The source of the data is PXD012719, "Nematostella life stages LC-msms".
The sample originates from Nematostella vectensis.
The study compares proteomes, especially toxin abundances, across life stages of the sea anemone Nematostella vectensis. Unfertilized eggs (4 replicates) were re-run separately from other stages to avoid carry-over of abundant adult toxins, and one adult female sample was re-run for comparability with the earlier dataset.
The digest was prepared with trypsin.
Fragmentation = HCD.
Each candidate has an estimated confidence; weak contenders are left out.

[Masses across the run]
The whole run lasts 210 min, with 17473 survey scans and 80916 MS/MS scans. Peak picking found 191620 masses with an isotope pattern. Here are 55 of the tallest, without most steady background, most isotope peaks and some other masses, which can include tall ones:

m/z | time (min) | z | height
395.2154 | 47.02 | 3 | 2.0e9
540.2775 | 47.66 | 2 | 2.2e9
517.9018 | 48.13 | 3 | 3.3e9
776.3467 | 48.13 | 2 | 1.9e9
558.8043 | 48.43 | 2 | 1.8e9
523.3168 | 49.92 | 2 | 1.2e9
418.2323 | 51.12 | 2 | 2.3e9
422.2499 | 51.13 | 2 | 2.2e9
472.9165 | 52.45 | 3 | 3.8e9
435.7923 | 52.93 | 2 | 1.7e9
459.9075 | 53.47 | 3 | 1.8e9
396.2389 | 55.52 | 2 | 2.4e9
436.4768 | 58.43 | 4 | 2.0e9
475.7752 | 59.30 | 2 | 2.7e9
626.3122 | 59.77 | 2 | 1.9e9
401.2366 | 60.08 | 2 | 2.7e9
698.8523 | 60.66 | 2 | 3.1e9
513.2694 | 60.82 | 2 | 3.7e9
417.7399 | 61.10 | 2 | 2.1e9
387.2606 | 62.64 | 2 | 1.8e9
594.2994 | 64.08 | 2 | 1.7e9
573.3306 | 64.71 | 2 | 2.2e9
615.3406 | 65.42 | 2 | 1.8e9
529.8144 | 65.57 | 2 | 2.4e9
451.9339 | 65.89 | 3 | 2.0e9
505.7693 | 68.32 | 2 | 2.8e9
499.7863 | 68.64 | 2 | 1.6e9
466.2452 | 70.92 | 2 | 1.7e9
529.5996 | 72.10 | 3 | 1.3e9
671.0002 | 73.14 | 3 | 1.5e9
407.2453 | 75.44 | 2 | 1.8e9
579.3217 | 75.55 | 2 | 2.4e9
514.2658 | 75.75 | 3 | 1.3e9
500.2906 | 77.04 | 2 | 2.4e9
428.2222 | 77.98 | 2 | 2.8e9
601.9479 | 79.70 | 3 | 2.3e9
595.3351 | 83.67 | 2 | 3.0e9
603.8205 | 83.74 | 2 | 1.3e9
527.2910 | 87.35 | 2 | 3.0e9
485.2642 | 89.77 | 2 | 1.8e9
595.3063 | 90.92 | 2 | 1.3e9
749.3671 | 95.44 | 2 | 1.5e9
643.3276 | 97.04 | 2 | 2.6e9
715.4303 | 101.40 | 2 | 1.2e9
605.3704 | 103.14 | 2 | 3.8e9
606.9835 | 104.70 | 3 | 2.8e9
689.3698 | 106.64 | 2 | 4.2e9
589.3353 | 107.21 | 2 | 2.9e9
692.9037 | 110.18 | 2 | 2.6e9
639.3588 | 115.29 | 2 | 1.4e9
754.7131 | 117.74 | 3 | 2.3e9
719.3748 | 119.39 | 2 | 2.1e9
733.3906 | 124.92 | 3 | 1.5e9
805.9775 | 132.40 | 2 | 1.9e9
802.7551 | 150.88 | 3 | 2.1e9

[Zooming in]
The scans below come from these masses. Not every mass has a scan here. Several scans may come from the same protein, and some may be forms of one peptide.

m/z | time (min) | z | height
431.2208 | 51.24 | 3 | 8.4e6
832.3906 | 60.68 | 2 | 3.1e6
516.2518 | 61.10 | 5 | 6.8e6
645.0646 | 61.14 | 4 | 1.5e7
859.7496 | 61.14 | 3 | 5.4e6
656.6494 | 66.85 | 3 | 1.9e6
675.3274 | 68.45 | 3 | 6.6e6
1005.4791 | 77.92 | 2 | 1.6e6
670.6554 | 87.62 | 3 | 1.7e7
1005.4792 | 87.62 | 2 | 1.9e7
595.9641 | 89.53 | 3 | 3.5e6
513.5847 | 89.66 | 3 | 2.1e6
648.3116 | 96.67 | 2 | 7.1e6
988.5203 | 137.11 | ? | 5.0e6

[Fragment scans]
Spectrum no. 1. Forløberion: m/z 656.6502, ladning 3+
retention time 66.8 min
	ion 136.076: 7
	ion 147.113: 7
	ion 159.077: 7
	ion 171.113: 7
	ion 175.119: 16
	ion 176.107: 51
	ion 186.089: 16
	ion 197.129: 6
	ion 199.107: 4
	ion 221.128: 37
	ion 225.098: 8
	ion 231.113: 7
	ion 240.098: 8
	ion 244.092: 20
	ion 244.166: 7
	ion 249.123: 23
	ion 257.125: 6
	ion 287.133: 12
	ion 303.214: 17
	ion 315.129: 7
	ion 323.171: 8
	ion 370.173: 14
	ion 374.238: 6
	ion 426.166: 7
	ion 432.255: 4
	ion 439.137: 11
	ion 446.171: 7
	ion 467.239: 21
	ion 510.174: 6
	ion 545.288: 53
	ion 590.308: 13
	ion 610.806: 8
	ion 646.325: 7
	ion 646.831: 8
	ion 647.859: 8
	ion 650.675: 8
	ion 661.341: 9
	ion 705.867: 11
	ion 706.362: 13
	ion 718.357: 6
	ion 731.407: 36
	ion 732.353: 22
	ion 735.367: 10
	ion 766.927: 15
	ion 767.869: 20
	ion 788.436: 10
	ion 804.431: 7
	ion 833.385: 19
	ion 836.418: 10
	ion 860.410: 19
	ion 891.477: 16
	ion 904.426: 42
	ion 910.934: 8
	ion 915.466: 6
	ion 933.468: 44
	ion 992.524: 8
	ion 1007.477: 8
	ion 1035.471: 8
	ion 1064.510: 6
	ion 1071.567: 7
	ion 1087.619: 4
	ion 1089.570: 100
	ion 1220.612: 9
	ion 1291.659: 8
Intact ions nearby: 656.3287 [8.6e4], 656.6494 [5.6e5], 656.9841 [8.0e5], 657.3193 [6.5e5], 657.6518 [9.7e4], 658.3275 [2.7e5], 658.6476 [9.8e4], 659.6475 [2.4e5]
Peaks accounted for: 175.119: y1, 303.214: y2, 432.255: y3, 804.431: y6, 891.477: y7, 992.524: y8, 1089.570: y9, 545.288: y9²⁺, 1220.612: y10, 610.806: y10²⁺, 1291.659: y11, 646.325: y11²⁺, 732.353: y13²⁺, 767.869: y14²⁺, 860.410: y16²⁺, 910.934: y17²⁺, 249.123: b2, 1071.567: y9-H2O, 231.113: b2-H2O, 221.128: a2, 159.077: internal TG, 171.113: internal PT-CO, 186.089: internal GQ, 199.107: internal PT, 244.092: internal AGN[Deamidated], 257.125: internal GQA, 287.133: internal TGQ, 315.129: internal AGN[Deamidated]A, 446.171: internal PTSC[Carbamidomethyl], 646.831: y11²⁺ 13C
Candidates:
- FTGQAGN[Deamidated]AMPTSC[Carbamidomethyl]VLEKR, 95%

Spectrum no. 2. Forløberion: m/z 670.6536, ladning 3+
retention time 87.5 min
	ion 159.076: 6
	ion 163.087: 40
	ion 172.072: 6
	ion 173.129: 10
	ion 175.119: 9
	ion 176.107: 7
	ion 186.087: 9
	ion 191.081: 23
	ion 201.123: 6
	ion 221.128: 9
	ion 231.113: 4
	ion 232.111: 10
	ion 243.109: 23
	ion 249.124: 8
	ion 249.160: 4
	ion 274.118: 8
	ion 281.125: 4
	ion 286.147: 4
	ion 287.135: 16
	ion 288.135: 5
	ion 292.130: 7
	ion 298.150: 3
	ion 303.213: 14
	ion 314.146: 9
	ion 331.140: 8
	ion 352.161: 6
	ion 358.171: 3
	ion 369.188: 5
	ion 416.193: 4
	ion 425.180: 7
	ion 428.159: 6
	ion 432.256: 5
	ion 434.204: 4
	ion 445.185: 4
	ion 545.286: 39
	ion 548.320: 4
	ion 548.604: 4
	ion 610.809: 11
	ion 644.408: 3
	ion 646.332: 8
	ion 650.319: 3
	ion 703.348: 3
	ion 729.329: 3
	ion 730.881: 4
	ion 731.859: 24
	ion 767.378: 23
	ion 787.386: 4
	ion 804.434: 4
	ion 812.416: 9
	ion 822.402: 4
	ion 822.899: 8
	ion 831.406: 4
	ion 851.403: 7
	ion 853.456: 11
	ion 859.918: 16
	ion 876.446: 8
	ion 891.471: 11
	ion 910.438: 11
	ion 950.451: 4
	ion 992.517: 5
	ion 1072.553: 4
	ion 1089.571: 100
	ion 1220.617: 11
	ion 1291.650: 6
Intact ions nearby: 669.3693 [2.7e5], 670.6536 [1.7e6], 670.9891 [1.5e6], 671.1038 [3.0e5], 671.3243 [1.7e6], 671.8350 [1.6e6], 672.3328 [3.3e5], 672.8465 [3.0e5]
Compared with scan 1, this peptide measures about 42.01 Da heavier. The peaks in common include scan 1's y7, y8, y9, y9²⁺, y10, y10²⁺, y11 and y11²⁺.
Peaks accounted for: 175.119: y1, 303.213: y2, 432.256: y3, 644.408: y5, 804.434: y6, 891.471: y7, 992.517: y8, 1089.571: y9, 545.286: y9²⁺, 1220.617: y10, 610.809: y10²⁺, 1291.650: y11, 646.332: y11²⁺, 703.348: y12²⁺, 731.859: y13²⁺, 767.378: y14²⁺, 831.406: y15²⁺, 859.918: y16²⁺, 910.438: y17²⁺, 191.081: b1, 292.130: b2, 1072.553: y9-NH3, 822.402: y15-H2O²⁺, 822.899: y15-NH3²⁺, 851.403: y16-NH3²⁺, 274.118: b2-H2O, 331.140: b3-H2O, 163.087: a1, 159.076: internal TG, 172.072: internal GN, 186.087: internal GQ, 243.109: internal AGN, 287.135: internal TGQ, 314.146: internal GQAG, 358.171: internal TGQA
Candidates:
- [Carbamyl]-FTGQAGNAMPTSC[Carbamidomethyl]VLEKR, 85%

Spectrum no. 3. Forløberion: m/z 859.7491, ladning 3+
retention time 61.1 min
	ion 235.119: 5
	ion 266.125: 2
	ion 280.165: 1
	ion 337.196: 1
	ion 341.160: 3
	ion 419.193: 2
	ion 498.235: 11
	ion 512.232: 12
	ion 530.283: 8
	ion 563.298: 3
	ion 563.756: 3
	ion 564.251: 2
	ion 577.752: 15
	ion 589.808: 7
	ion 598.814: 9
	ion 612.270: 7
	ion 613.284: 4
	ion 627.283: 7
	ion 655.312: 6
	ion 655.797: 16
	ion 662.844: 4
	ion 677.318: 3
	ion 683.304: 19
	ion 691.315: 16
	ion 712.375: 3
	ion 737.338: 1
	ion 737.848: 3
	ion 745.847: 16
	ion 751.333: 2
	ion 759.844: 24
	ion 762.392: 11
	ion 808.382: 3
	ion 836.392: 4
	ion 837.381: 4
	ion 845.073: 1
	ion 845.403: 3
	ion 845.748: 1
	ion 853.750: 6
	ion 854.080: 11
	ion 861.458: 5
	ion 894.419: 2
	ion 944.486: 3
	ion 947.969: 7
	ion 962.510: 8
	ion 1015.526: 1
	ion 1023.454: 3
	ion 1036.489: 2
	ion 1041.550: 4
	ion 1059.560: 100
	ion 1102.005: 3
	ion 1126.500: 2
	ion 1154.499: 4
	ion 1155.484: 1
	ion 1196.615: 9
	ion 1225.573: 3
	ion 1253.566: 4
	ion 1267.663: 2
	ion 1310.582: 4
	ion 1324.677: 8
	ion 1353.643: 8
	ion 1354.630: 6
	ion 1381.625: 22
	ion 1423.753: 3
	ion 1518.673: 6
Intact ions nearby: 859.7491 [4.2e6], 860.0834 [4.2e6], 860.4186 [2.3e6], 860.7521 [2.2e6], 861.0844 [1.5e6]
Peaks accounted for: 563.298: y5, 762.392: y7, 861.458: y8, 962.510: y9, 1059.560: y10, 530.283: y10²⁺, 1196.615: y11, 598.814: y11²⁺, 1267.663: y12, 1324.677: y13, 662.844: y13²⁺, 1423.753: y14, 712.375: y14²⁺, 947.969: y18²⁺, 612.270: b5, 683.304: b6, 837.381: b8, 419.193: b8²⁺, 1023.454: b9, 512.232: b9²⁺, 1154.499: b10, 577.752: b10²⁺, 1253.566: b11, 627.283: b11²⁺, 1310.582: b12, 655.797: b12²⁺, 1381.625: b13, 691.315: b13²⁺, 1518.673: b14, 759.844: b14²⁺, 808.382: b15²⁺, 1036.489: b20²⁺, 1102.005: b21²⁺, 944.486: y9-H2O, 1041.550: y10-H2O, 589.808: y11-H2O²⁺, 751.333: b14-NH3²⁺, 655.312: a6, 1126.500: a10, 1225.573: a11, 853.750: precursor-H2O³⁺, 854.080: precursor-NH3³⁺, 235.119: internal HP, 266.125: internal GAH, 341.160: internal PGW
Candidates:
- RC[Carbamidomethyl]GTHAPGWMVGAHPTVAQGMVTR, 99%

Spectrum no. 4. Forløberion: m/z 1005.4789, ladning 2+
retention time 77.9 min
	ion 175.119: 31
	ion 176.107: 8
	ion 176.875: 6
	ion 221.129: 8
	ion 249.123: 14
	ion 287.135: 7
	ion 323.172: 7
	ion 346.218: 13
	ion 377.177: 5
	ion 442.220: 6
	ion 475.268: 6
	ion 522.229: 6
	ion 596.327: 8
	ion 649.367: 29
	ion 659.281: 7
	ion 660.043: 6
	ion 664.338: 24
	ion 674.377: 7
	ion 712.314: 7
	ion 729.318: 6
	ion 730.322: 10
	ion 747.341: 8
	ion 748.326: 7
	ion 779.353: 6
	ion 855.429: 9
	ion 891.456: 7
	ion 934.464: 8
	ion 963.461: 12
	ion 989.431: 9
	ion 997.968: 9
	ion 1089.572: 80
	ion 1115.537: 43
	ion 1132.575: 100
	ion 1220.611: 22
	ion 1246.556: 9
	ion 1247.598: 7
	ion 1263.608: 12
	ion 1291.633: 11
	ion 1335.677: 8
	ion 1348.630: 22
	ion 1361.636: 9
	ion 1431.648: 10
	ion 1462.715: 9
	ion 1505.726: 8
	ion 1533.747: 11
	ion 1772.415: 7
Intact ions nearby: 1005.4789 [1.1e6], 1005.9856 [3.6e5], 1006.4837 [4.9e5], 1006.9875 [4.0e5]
Peaks accounted for: 175.119: y1, 346.218: y2, 475.268: y3, 934.464: y7, 1132.575: y9, 1263.608: y10, 1505.726: y13, 249.123: b2, 747.341: b8, 1115.537: y9-NH3, 1431.648: y12-NH3, 659.281: b7-NH3, 729.318: b8-H2O, 730.322: b8-NH3, 221.129: a2, 287.135: internal TGQ
Candidates:
- FTGQAGNAMPTSC[Carbamidomethyl]VLEK[Carbamyl]R, 40%

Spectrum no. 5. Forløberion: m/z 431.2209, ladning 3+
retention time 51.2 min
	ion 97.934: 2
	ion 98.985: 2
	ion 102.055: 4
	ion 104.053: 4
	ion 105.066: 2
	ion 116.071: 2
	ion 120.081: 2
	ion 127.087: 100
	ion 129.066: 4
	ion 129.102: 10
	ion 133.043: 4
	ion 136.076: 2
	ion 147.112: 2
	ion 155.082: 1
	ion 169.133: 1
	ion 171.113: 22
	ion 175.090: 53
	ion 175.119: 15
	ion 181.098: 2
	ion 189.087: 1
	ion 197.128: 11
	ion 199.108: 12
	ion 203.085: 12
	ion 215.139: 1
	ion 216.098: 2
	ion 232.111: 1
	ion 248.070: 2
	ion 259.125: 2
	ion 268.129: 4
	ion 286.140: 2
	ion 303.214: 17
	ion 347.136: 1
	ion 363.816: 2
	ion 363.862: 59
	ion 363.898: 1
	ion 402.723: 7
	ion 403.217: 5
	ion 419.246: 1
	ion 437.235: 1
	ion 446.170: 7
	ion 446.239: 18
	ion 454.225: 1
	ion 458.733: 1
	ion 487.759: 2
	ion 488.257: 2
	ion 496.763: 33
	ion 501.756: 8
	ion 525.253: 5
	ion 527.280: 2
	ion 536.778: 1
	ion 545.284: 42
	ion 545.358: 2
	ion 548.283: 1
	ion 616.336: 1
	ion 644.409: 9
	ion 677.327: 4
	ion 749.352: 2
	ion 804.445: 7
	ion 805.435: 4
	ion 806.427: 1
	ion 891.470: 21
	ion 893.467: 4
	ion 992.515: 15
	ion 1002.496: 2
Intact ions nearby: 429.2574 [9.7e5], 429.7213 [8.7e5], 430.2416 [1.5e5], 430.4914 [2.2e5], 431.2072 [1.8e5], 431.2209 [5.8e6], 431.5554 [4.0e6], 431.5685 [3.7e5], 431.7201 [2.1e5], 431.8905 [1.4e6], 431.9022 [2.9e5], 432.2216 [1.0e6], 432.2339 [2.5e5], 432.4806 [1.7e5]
Against scan 1, the neutral mass is about 676.29 Da lighter. Shared peaks include that scan's y1, y2, y6, y7, y8 and y9²⁺.
Peaks accounted for: 175.119: y1, 303.214: y2, 644.409: y5, 804.445: y6, 402.723: y6²⁺, 891.470: y7, 446.239: y7²⁺, 992.515: y8, 496.763: y8²⁺, 545.284: y9²⁺, 363.862: y9³⁺, 203.085: b2, 437.235: y7-H2O²⁺, 487.759: y8-H2O²⁺, 536.778: y9-NH3²⁺, 175.090: a2, 171.113: internal PT-CO, 181.098: internal PT-H2O, 189.087: internal TS, 199.108: internal PT, 248.070: internal SC[Carbamidomethyl], 268.129: internal PTS-H2O, 286.140: internal PTS, 347.136: internal SC[Carbamidomethyl]V, 446.170: internal PTSC[Carbamidomethyl], 102.055: Imm-E, 104.053: Imm-M, 133.043: Imm-C(cam), 488.257: y8-H2O²⁺ 13C
Candidates:
- AMPTSC[Carbamidomethyl]VLEKR, 99%

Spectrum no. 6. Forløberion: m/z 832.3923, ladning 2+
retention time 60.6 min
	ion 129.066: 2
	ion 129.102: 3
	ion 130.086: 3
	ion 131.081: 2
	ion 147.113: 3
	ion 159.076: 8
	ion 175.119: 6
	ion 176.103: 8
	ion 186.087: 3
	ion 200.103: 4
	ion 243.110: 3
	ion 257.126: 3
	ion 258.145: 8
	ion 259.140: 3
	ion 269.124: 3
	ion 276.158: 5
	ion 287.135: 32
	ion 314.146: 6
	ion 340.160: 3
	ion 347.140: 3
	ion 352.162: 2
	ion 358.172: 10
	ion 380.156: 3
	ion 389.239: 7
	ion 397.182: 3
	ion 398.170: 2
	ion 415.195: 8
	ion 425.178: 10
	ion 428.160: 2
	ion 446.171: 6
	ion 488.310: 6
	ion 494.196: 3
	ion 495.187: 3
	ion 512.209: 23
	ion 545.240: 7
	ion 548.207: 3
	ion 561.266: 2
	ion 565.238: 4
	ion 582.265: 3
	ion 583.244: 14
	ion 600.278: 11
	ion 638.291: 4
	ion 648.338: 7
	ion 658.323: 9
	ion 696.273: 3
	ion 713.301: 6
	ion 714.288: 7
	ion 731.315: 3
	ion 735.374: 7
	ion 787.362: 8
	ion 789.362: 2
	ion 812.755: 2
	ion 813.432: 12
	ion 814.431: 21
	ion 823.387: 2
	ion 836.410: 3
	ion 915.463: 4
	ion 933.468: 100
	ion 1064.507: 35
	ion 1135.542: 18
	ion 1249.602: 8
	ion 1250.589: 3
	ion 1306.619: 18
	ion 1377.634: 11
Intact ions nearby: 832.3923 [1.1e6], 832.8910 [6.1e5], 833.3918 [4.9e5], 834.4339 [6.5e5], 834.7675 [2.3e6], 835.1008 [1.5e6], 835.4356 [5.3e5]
Peaks accounted for: 147.113: y1, 276.158: y2, 389.239: y3, 488.310: y4, 648.338: y5, 735.374: y6, 836.410: y7, 933.468: y8, 1064.507: y9, 1135.542: y10, 1249.602: y11, 1306.619: y12, 1377.634: y13, 159.076: b2, 287.135: b3, 358.172: b4, 415.195: b5, 600.278: b7, 731.315: b8, 129.102: y1-H2O, 130.086: y1-NH3, 258.145: y2-H2O, 915.463: y8-H2O, 269.124: b3-H2O, 340.160: b4-H2O, 397.182: b5-H2O, 398.170: b5-NH3, 512.209: b6-NH3, 582.265: b7-H2O, 583.244: b7-NH3, 713.301: b8-H2O, 714.288: b8-NH3, 131.081: a2, 259.140: a3, 823.387: precursor-H2O²⁺, 129.066: internal AG, 186.087: internal GQ, 200.103: internal QA, 243.110: internal AGN, 257.126: internal GQA, 314.146: internal GQAG, 347.140: internal SC[Carbamidomethyl]V, 446.171: internal PTSC[Carbamidomethyl], 545.240: internal PTSC[Carbamidomethyl]V, 658.323: internal PTSC[Carbamidomethyl]VL
Candidates:
- TGQAGNAMPTSC[Carbamidomethyl]VLEK, 99%

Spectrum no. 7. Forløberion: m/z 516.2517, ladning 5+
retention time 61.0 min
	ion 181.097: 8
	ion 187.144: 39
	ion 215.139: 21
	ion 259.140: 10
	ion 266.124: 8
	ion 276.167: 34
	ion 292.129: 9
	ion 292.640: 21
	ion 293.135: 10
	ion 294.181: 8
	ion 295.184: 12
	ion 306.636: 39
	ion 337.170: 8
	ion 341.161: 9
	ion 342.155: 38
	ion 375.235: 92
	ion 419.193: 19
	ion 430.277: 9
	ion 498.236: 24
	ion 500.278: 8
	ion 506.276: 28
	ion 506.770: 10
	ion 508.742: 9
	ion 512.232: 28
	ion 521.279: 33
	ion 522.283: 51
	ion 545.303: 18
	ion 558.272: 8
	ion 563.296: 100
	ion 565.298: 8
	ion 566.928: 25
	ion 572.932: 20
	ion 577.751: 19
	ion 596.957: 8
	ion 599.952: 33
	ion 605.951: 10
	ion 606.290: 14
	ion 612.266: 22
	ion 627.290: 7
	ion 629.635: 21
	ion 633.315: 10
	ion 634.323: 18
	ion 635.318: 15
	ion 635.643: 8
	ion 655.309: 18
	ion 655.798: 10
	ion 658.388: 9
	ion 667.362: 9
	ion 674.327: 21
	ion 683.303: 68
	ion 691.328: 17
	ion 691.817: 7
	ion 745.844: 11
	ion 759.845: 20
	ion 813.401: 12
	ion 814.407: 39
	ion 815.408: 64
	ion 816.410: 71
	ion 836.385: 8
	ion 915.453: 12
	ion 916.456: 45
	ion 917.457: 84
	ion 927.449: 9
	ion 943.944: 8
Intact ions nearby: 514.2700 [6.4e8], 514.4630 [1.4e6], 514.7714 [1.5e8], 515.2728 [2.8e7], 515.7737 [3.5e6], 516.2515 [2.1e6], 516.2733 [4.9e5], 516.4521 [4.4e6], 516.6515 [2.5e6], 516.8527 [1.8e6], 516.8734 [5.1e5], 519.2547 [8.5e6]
Same neutral mass as scan 3, at another charge and at about the same time. Recurring here: that scan's b6, b8²⁺, b9²⁺, b10²⁺, b11²⁺, b12²⁺, b14²⁺ and y5.
Peaks accounted for: 276.167: y2, 375.235: y3, 506.276: y4, 563.296: y5, 612.266: b5, 306.636: b5²⁺, 683.303: b6, 342.155: b6²⁺, 419.193: b8²⁺, 512.232: b9²⁺, 577.751: b10²⁺, 627.290: b11²⁺, 655.798: b12²⁺, 759.845: b14²⁺, 572.932: b16³⁺, 605.951: b17³⁺, 943.944: b18²⁺, 629.635: b18³⁺, 259.140: y2-NH3, 674.327: y6-NH3, 521.279: y10-H2O²⁺, 655.309: a6, 266.124: internal GAH, 341.161: internal PGW, 606.290: b17³⁺ 13C
Candidates:
- RC[Carbamidomethyl]GTHAPGWMVGAHPTVAQGMVTR, 99%

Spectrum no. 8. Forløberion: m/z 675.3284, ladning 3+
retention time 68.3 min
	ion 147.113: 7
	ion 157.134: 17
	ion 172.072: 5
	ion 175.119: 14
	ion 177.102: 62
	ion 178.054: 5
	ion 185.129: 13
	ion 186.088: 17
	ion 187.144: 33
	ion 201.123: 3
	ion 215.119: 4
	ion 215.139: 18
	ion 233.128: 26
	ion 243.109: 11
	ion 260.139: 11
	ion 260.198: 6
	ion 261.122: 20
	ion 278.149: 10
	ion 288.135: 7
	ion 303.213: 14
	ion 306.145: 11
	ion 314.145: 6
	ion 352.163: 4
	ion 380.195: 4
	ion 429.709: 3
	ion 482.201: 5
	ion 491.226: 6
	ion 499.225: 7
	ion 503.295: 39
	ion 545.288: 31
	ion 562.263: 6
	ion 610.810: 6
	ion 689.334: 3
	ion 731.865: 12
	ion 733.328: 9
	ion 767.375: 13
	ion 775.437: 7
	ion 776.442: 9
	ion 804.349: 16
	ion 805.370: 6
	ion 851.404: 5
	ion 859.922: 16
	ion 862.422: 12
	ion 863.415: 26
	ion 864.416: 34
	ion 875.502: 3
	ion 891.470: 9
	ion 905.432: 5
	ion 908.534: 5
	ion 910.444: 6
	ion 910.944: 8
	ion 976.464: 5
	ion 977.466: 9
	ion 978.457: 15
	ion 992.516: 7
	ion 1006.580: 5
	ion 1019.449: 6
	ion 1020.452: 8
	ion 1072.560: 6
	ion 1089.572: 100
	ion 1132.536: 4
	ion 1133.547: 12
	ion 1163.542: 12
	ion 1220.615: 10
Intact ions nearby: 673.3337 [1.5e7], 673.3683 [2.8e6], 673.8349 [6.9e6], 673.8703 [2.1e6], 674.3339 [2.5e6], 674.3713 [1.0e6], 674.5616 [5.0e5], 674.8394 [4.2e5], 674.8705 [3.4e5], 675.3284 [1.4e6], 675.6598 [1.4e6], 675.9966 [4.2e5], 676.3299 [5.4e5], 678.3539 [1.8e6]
Relative to scan 2, this peptide measures about 14.02 Da heavier. The peaks in common include that scan's y9, y9²⁺, y10, y10²⁺, y13²⁺, y14²⁺, y16²⁺ and y17²⁺.
Peaks accounted for: 175.119: y1, 303.213: y2, 891.470: y7, 992.516: y8, 1089.572: y9, 545.288: y9²⁺, 1220.615: y10, 610.810: y10²⁺, 731.865: y13²⁺, 767.375: y14²⁺, 859.922: y16²⁺, 910.444: y17²⁺, 306.145: b2, 491.226: b4, 562.263: b5, 733.328: b7, 1072.560: y9-NH3, 851.404: y16-NH3²⁺, 288.135: b2-H2O, 177.102: a1, 278.149: a2, 172.072: internal GN, 186.088: internal GQ, 243.109: internal AGN, 314.145: internal GQAG, 910.944: y17²⁺ 13C
Candidates:
- [Carbamidomethyl]-FTGQAGNAMPTSC[Carbamidomethyl]VLEKR, 85%

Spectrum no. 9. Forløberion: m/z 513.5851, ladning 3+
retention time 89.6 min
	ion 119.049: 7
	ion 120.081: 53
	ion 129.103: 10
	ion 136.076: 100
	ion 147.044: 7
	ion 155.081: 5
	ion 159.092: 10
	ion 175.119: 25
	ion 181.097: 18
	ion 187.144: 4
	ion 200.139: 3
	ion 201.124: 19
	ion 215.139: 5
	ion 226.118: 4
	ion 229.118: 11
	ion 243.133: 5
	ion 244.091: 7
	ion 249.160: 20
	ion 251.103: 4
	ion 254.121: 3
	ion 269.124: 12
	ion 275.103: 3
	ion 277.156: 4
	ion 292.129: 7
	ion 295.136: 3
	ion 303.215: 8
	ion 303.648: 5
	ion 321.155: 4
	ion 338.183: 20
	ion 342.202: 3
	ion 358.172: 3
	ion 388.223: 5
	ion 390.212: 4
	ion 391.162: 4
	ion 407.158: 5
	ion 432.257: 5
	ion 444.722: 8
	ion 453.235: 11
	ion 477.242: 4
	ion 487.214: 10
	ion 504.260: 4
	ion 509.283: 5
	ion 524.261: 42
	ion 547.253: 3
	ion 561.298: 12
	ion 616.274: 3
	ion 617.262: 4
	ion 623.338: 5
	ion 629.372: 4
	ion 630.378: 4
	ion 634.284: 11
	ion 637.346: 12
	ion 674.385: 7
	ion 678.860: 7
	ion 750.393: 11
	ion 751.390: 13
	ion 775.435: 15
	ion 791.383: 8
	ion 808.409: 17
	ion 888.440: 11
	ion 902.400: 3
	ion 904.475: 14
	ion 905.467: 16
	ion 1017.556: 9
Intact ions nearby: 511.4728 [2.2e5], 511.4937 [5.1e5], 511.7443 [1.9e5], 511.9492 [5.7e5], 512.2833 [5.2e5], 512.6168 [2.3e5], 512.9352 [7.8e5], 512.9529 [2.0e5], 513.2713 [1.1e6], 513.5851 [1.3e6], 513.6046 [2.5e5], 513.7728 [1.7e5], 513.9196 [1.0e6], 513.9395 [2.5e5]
Peaks accounted for: 175.119: y1, 338.183: y2, 524.261: y3, 637.346: y4, 751.390: y5, 808.409: y6, 905.467: y7, 453.235: y7²⁺, 358.172: b3, 487.214: b4, 634.284: b5, 902.400: b8, 321.155: y2-NH3, 254.121: y3-NH3²⁺, 791.383: y6-NH3, 888.440: y7-NH3, 444.722: y7-NH3²⁺, 226.118: b2-H2O, 616.274: b5-H2O, 617.262: b5-NH3, 155.081: internal PG, 244.091: internal NE, 269.124: internal PGN, 391.162: internal NEF, 120.081: Imm-F, 136.076: Imm-Y, 159.092: Imm-W
Candidates:
- DKNEFPGNLWYR, 99%

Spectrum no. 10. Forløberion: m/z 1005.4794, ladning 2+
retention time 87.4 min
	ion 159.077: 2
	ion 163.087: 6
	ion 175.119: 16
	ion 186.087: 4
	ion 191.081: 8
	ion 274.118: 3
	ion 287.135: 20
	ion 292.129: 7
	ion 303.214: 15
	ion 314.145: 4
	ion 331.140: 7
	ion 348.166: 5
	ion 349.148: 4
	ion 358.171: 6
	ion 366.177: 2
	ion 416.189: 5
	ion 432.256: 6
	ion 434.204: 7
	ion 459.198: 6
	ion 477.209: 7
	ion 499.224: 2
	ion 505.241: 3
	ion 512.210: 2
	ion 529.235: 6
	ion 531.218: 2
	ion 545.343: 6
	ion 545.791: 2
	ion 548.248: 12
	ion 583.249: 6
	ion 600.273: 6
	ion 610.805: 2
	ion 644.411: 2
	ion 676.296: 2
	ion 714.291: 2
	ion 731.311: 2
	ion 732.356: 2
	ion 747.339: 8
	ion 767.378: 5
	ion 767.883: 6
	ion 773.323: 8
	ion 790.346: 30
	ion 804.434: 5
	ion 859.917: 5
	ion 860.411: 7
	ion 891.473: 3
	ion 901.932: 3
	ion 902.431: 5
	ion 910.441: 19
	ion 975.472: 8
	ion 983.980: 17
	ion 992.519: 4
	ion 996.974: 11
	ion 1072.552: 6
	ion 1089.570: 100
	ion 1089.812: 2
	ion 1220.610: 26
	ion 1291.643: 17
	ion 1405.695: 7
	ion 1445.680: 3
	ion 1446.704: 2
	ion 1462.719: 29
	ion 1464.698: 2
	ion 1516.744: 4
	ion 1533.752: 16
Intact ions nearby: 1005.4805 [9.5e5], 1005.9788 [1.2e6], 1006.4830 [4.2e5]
Same neutral mass as scan 2, in a different charge state and at about the same time. The peaks in common include scan 2's y8, y9, y10, y10²⁺, y11, y14²⁺, y16²⁺ and y17²⁺.
Peaks accounted for: 175.119: y1, 303.214: y2, 432.256: y3, 545.343: y4, 644.411: y5, 804.434: y6, 891.473: y7, 992.519: y8, 1089.570: y9, 1220.610: y10, 610.805: y10²⁺, 1291.643: y11, 1405.695: y12, 1462.719: y13, 1533.752: y14, 767.378: y14²⁺, 859.917: y16²⁺, 910.441: y17²⁺, 191.081: b1, 292.129: b2, 349.148: b3, 477.209: b4, 548.248: b5, 790.346: b8, 1072.552: y9-NH3, 1445.680: y13-NH3, 1516.744: y14-NH3, 901.932: y17-NH3²⁺, 274.118: b2-H2O, 331.140: b3-H2O, 459.198: b4-H2O, 531.218: b5-NH3, 773.323: b8-NH3, 163.087: a1, 996.974: precursor-NH3²⁺, 159.077: internal TG, 186.087: internal GQ, 287.135: internal TGQ, 314.145: internal GQAG, 358.171: internal TGQA, 767.883: y14²⁺ 13C, 860.411: y16²⁺ 13C, 902.431: y17-NH3²⁺ 13C
Candidates:
- [Carbamyl]-FTGQAGNAMPTSC[Carbamidomethyl]VLEKR, 70%

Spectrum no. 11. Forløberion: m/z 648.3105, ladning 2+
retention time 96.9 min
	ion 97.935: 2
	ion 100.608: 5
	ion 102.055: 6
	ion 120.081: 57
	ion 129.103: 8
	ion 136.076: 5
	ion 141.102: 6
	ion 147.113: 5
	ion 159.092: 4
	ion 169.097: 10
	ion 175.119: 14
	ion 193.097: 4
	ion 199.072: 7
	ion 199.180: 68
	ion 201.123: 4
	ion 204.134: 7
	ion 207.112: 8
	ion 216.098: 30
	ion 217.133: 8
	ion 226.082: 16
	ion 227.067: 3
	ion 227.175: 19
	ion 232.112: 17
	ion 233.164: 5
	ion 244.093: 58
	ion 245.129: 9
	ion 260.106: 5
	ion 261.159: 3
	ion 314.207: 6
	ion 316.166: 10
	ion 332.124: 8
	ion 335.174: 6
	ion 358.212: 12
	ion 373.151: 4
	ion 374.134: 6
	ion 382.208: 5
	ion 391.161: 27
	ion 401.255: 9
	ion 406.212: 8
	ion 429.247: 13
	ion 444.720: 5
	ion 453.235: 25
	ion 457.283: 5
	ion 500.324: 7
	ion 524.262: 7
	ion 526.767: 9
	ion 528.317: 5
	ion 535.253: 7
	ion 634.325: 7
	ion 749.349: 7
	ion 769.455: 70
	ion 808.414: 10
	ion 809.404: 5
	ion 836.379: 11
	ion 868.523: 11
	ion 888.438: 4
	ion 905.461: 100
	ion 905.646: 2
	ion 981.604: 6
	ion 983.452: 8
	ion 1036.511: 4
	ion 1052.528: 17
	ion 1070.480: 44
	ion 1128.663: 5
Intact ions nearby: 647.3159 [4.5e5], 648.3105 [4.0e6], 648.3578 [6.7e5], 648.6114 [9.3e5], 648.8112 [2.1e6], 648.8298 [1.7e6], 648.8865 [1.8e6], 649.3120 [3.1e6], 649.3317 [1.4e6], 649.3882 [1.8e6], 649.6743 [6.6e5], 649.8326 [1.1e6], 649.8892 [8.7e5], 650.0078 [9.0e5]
Compared with scan 9, the neutral mass is about 243.13 Da lighter. Shared peaks include scan 9's y1, y3, y6, y7 and y7²⁺. Shifted by that mass: scan 9's b4 to 244.093 (b2 here), b5 to 391.161 (b3 here).
Peaks accounted for: 175.119: y1, 524.262: y3, 808.414: y6, 905.461: y7, 453.235: y7²⁺, 1052.528: y8, 526.767: y8²⁺, 244.093: b2, 391.161: b3, 888.438: y7-NH3, 444.720: y7-NH3²⁺, 226.082: b2-H2O, 227.067: b2-NH3, 373.151: b3-H2O, 374.134: b3-NH3, 216.098: a2, 217.133: internal FP-CO, 245.129: internal FP, 382.208: internal PGNL, 102.055: Imm-E, 120.081: Imm-F, 136.076: Imm-Y, 159.092: Imm-W
Candidates:
- NEFPGNLWYR, 99%
Probable co-eluting peptide: IISFSDVEAMGK (2+, m/z 648.83): 147.113: y1, 204.134: y2, 227.175: b2, 314.207: b3, 335.174: y3, 406.212: y4, 535.253: y5, 634.325: y6, 749.349: y7, 836.379: y8, 983.452: y9, 1070.480: y10

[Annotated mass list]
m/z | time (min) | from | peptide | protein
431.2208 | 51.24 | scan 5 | AMPTSC[Carbamidomethyl]VLEKR | UMOD/GP2/OIT3-like D8C domain-containing protein (A7RPI2)
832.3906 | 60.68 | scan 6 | TGQAGNAMPTSC[Carbamidomethyl]VLEK | UMOD/GP2/OIT3-like D8C domain-containing protein (A7RPI2)
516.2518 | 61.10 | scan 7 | RC[Carbamidomethyl]GTHAPGWMVGAHPTVAQGMVTR | UMOD/GP2/OIT3-like D8C domain-containing protein (A7RPI2)
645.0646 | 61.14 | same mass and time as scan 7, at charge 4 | RC[Carbamidomethyl]GTHAPGWMVGAHPTVAQGMVTR | UMOD/GP2/OIT3-like D8C domain-containing protein (A7RPI2)
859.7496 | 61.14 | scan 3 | RC[Carbamidomethyl]GTHAPGWMVGAHPTVAQGMVTR | UMOD/GP2/OIT3-like D8C domain-containing protein (A7RPI2)
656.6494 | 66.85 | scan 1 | FTGQAGN[Deamidated]AMPTSC[Carbamidomethyl]VLEKR | UMOD/GP2/OIT3-like D8C domain-containing protein (A7RPI2)
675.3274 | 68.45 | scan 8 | [Carbamidomethyl]-FTGQAGNAMPTSC[Carbamidomethyl]VLEKR | UMOD/GP2/OIT3-like D8C domain-containing protein (A7RPI2)
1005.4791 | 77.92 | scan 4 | FTGQAGNAMPTSC[Carbamidomethyl]VLEK[Carbamyl]R (only a guess) | UMOD/GP2/OIT3-like D8C domain-containing protein (A7RPI2), if the peptide is right
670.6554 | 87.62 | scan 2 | [Carbamyl]-FTGQAGNAMPTSC[Carbamidomethyl]VLEKR | UMOD/GP2/OIT3-like D8C domain-containing protein (A7RPI2)
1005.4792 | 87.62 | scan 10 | [Carbamyl]-FTGQAGNAMPTSC[Carbamidomethyl]VLEKR (uncertain) | UMOD/GP2/OIT3-like D8C domain-containing protein (A7RPI2), if the peptide is right
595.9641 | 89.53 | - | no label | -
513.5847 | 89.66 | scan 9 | DKNEFPGNLWYR | UMOD/GP2/OIT3-like D8C domain-containing protein (A7RPI2)
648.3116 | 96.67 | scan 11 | NEFPGNLWYR | UMOD/GP2/OIT3-like D8C domain-containing protein (A7RPI2)
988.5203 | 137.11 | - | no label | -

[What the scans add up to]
- Scans 1, 2, 3, 5, 6, 7, 8, 9 and 11: 6 peptides of UMOD/GP2/OIT3-like D8C domain-containing protein (NEMVEDRAFT_v1g200164, A7RPI2). These scans cover residues 153-205 of its 507 residues. Scans 4 and 10 may belong here too.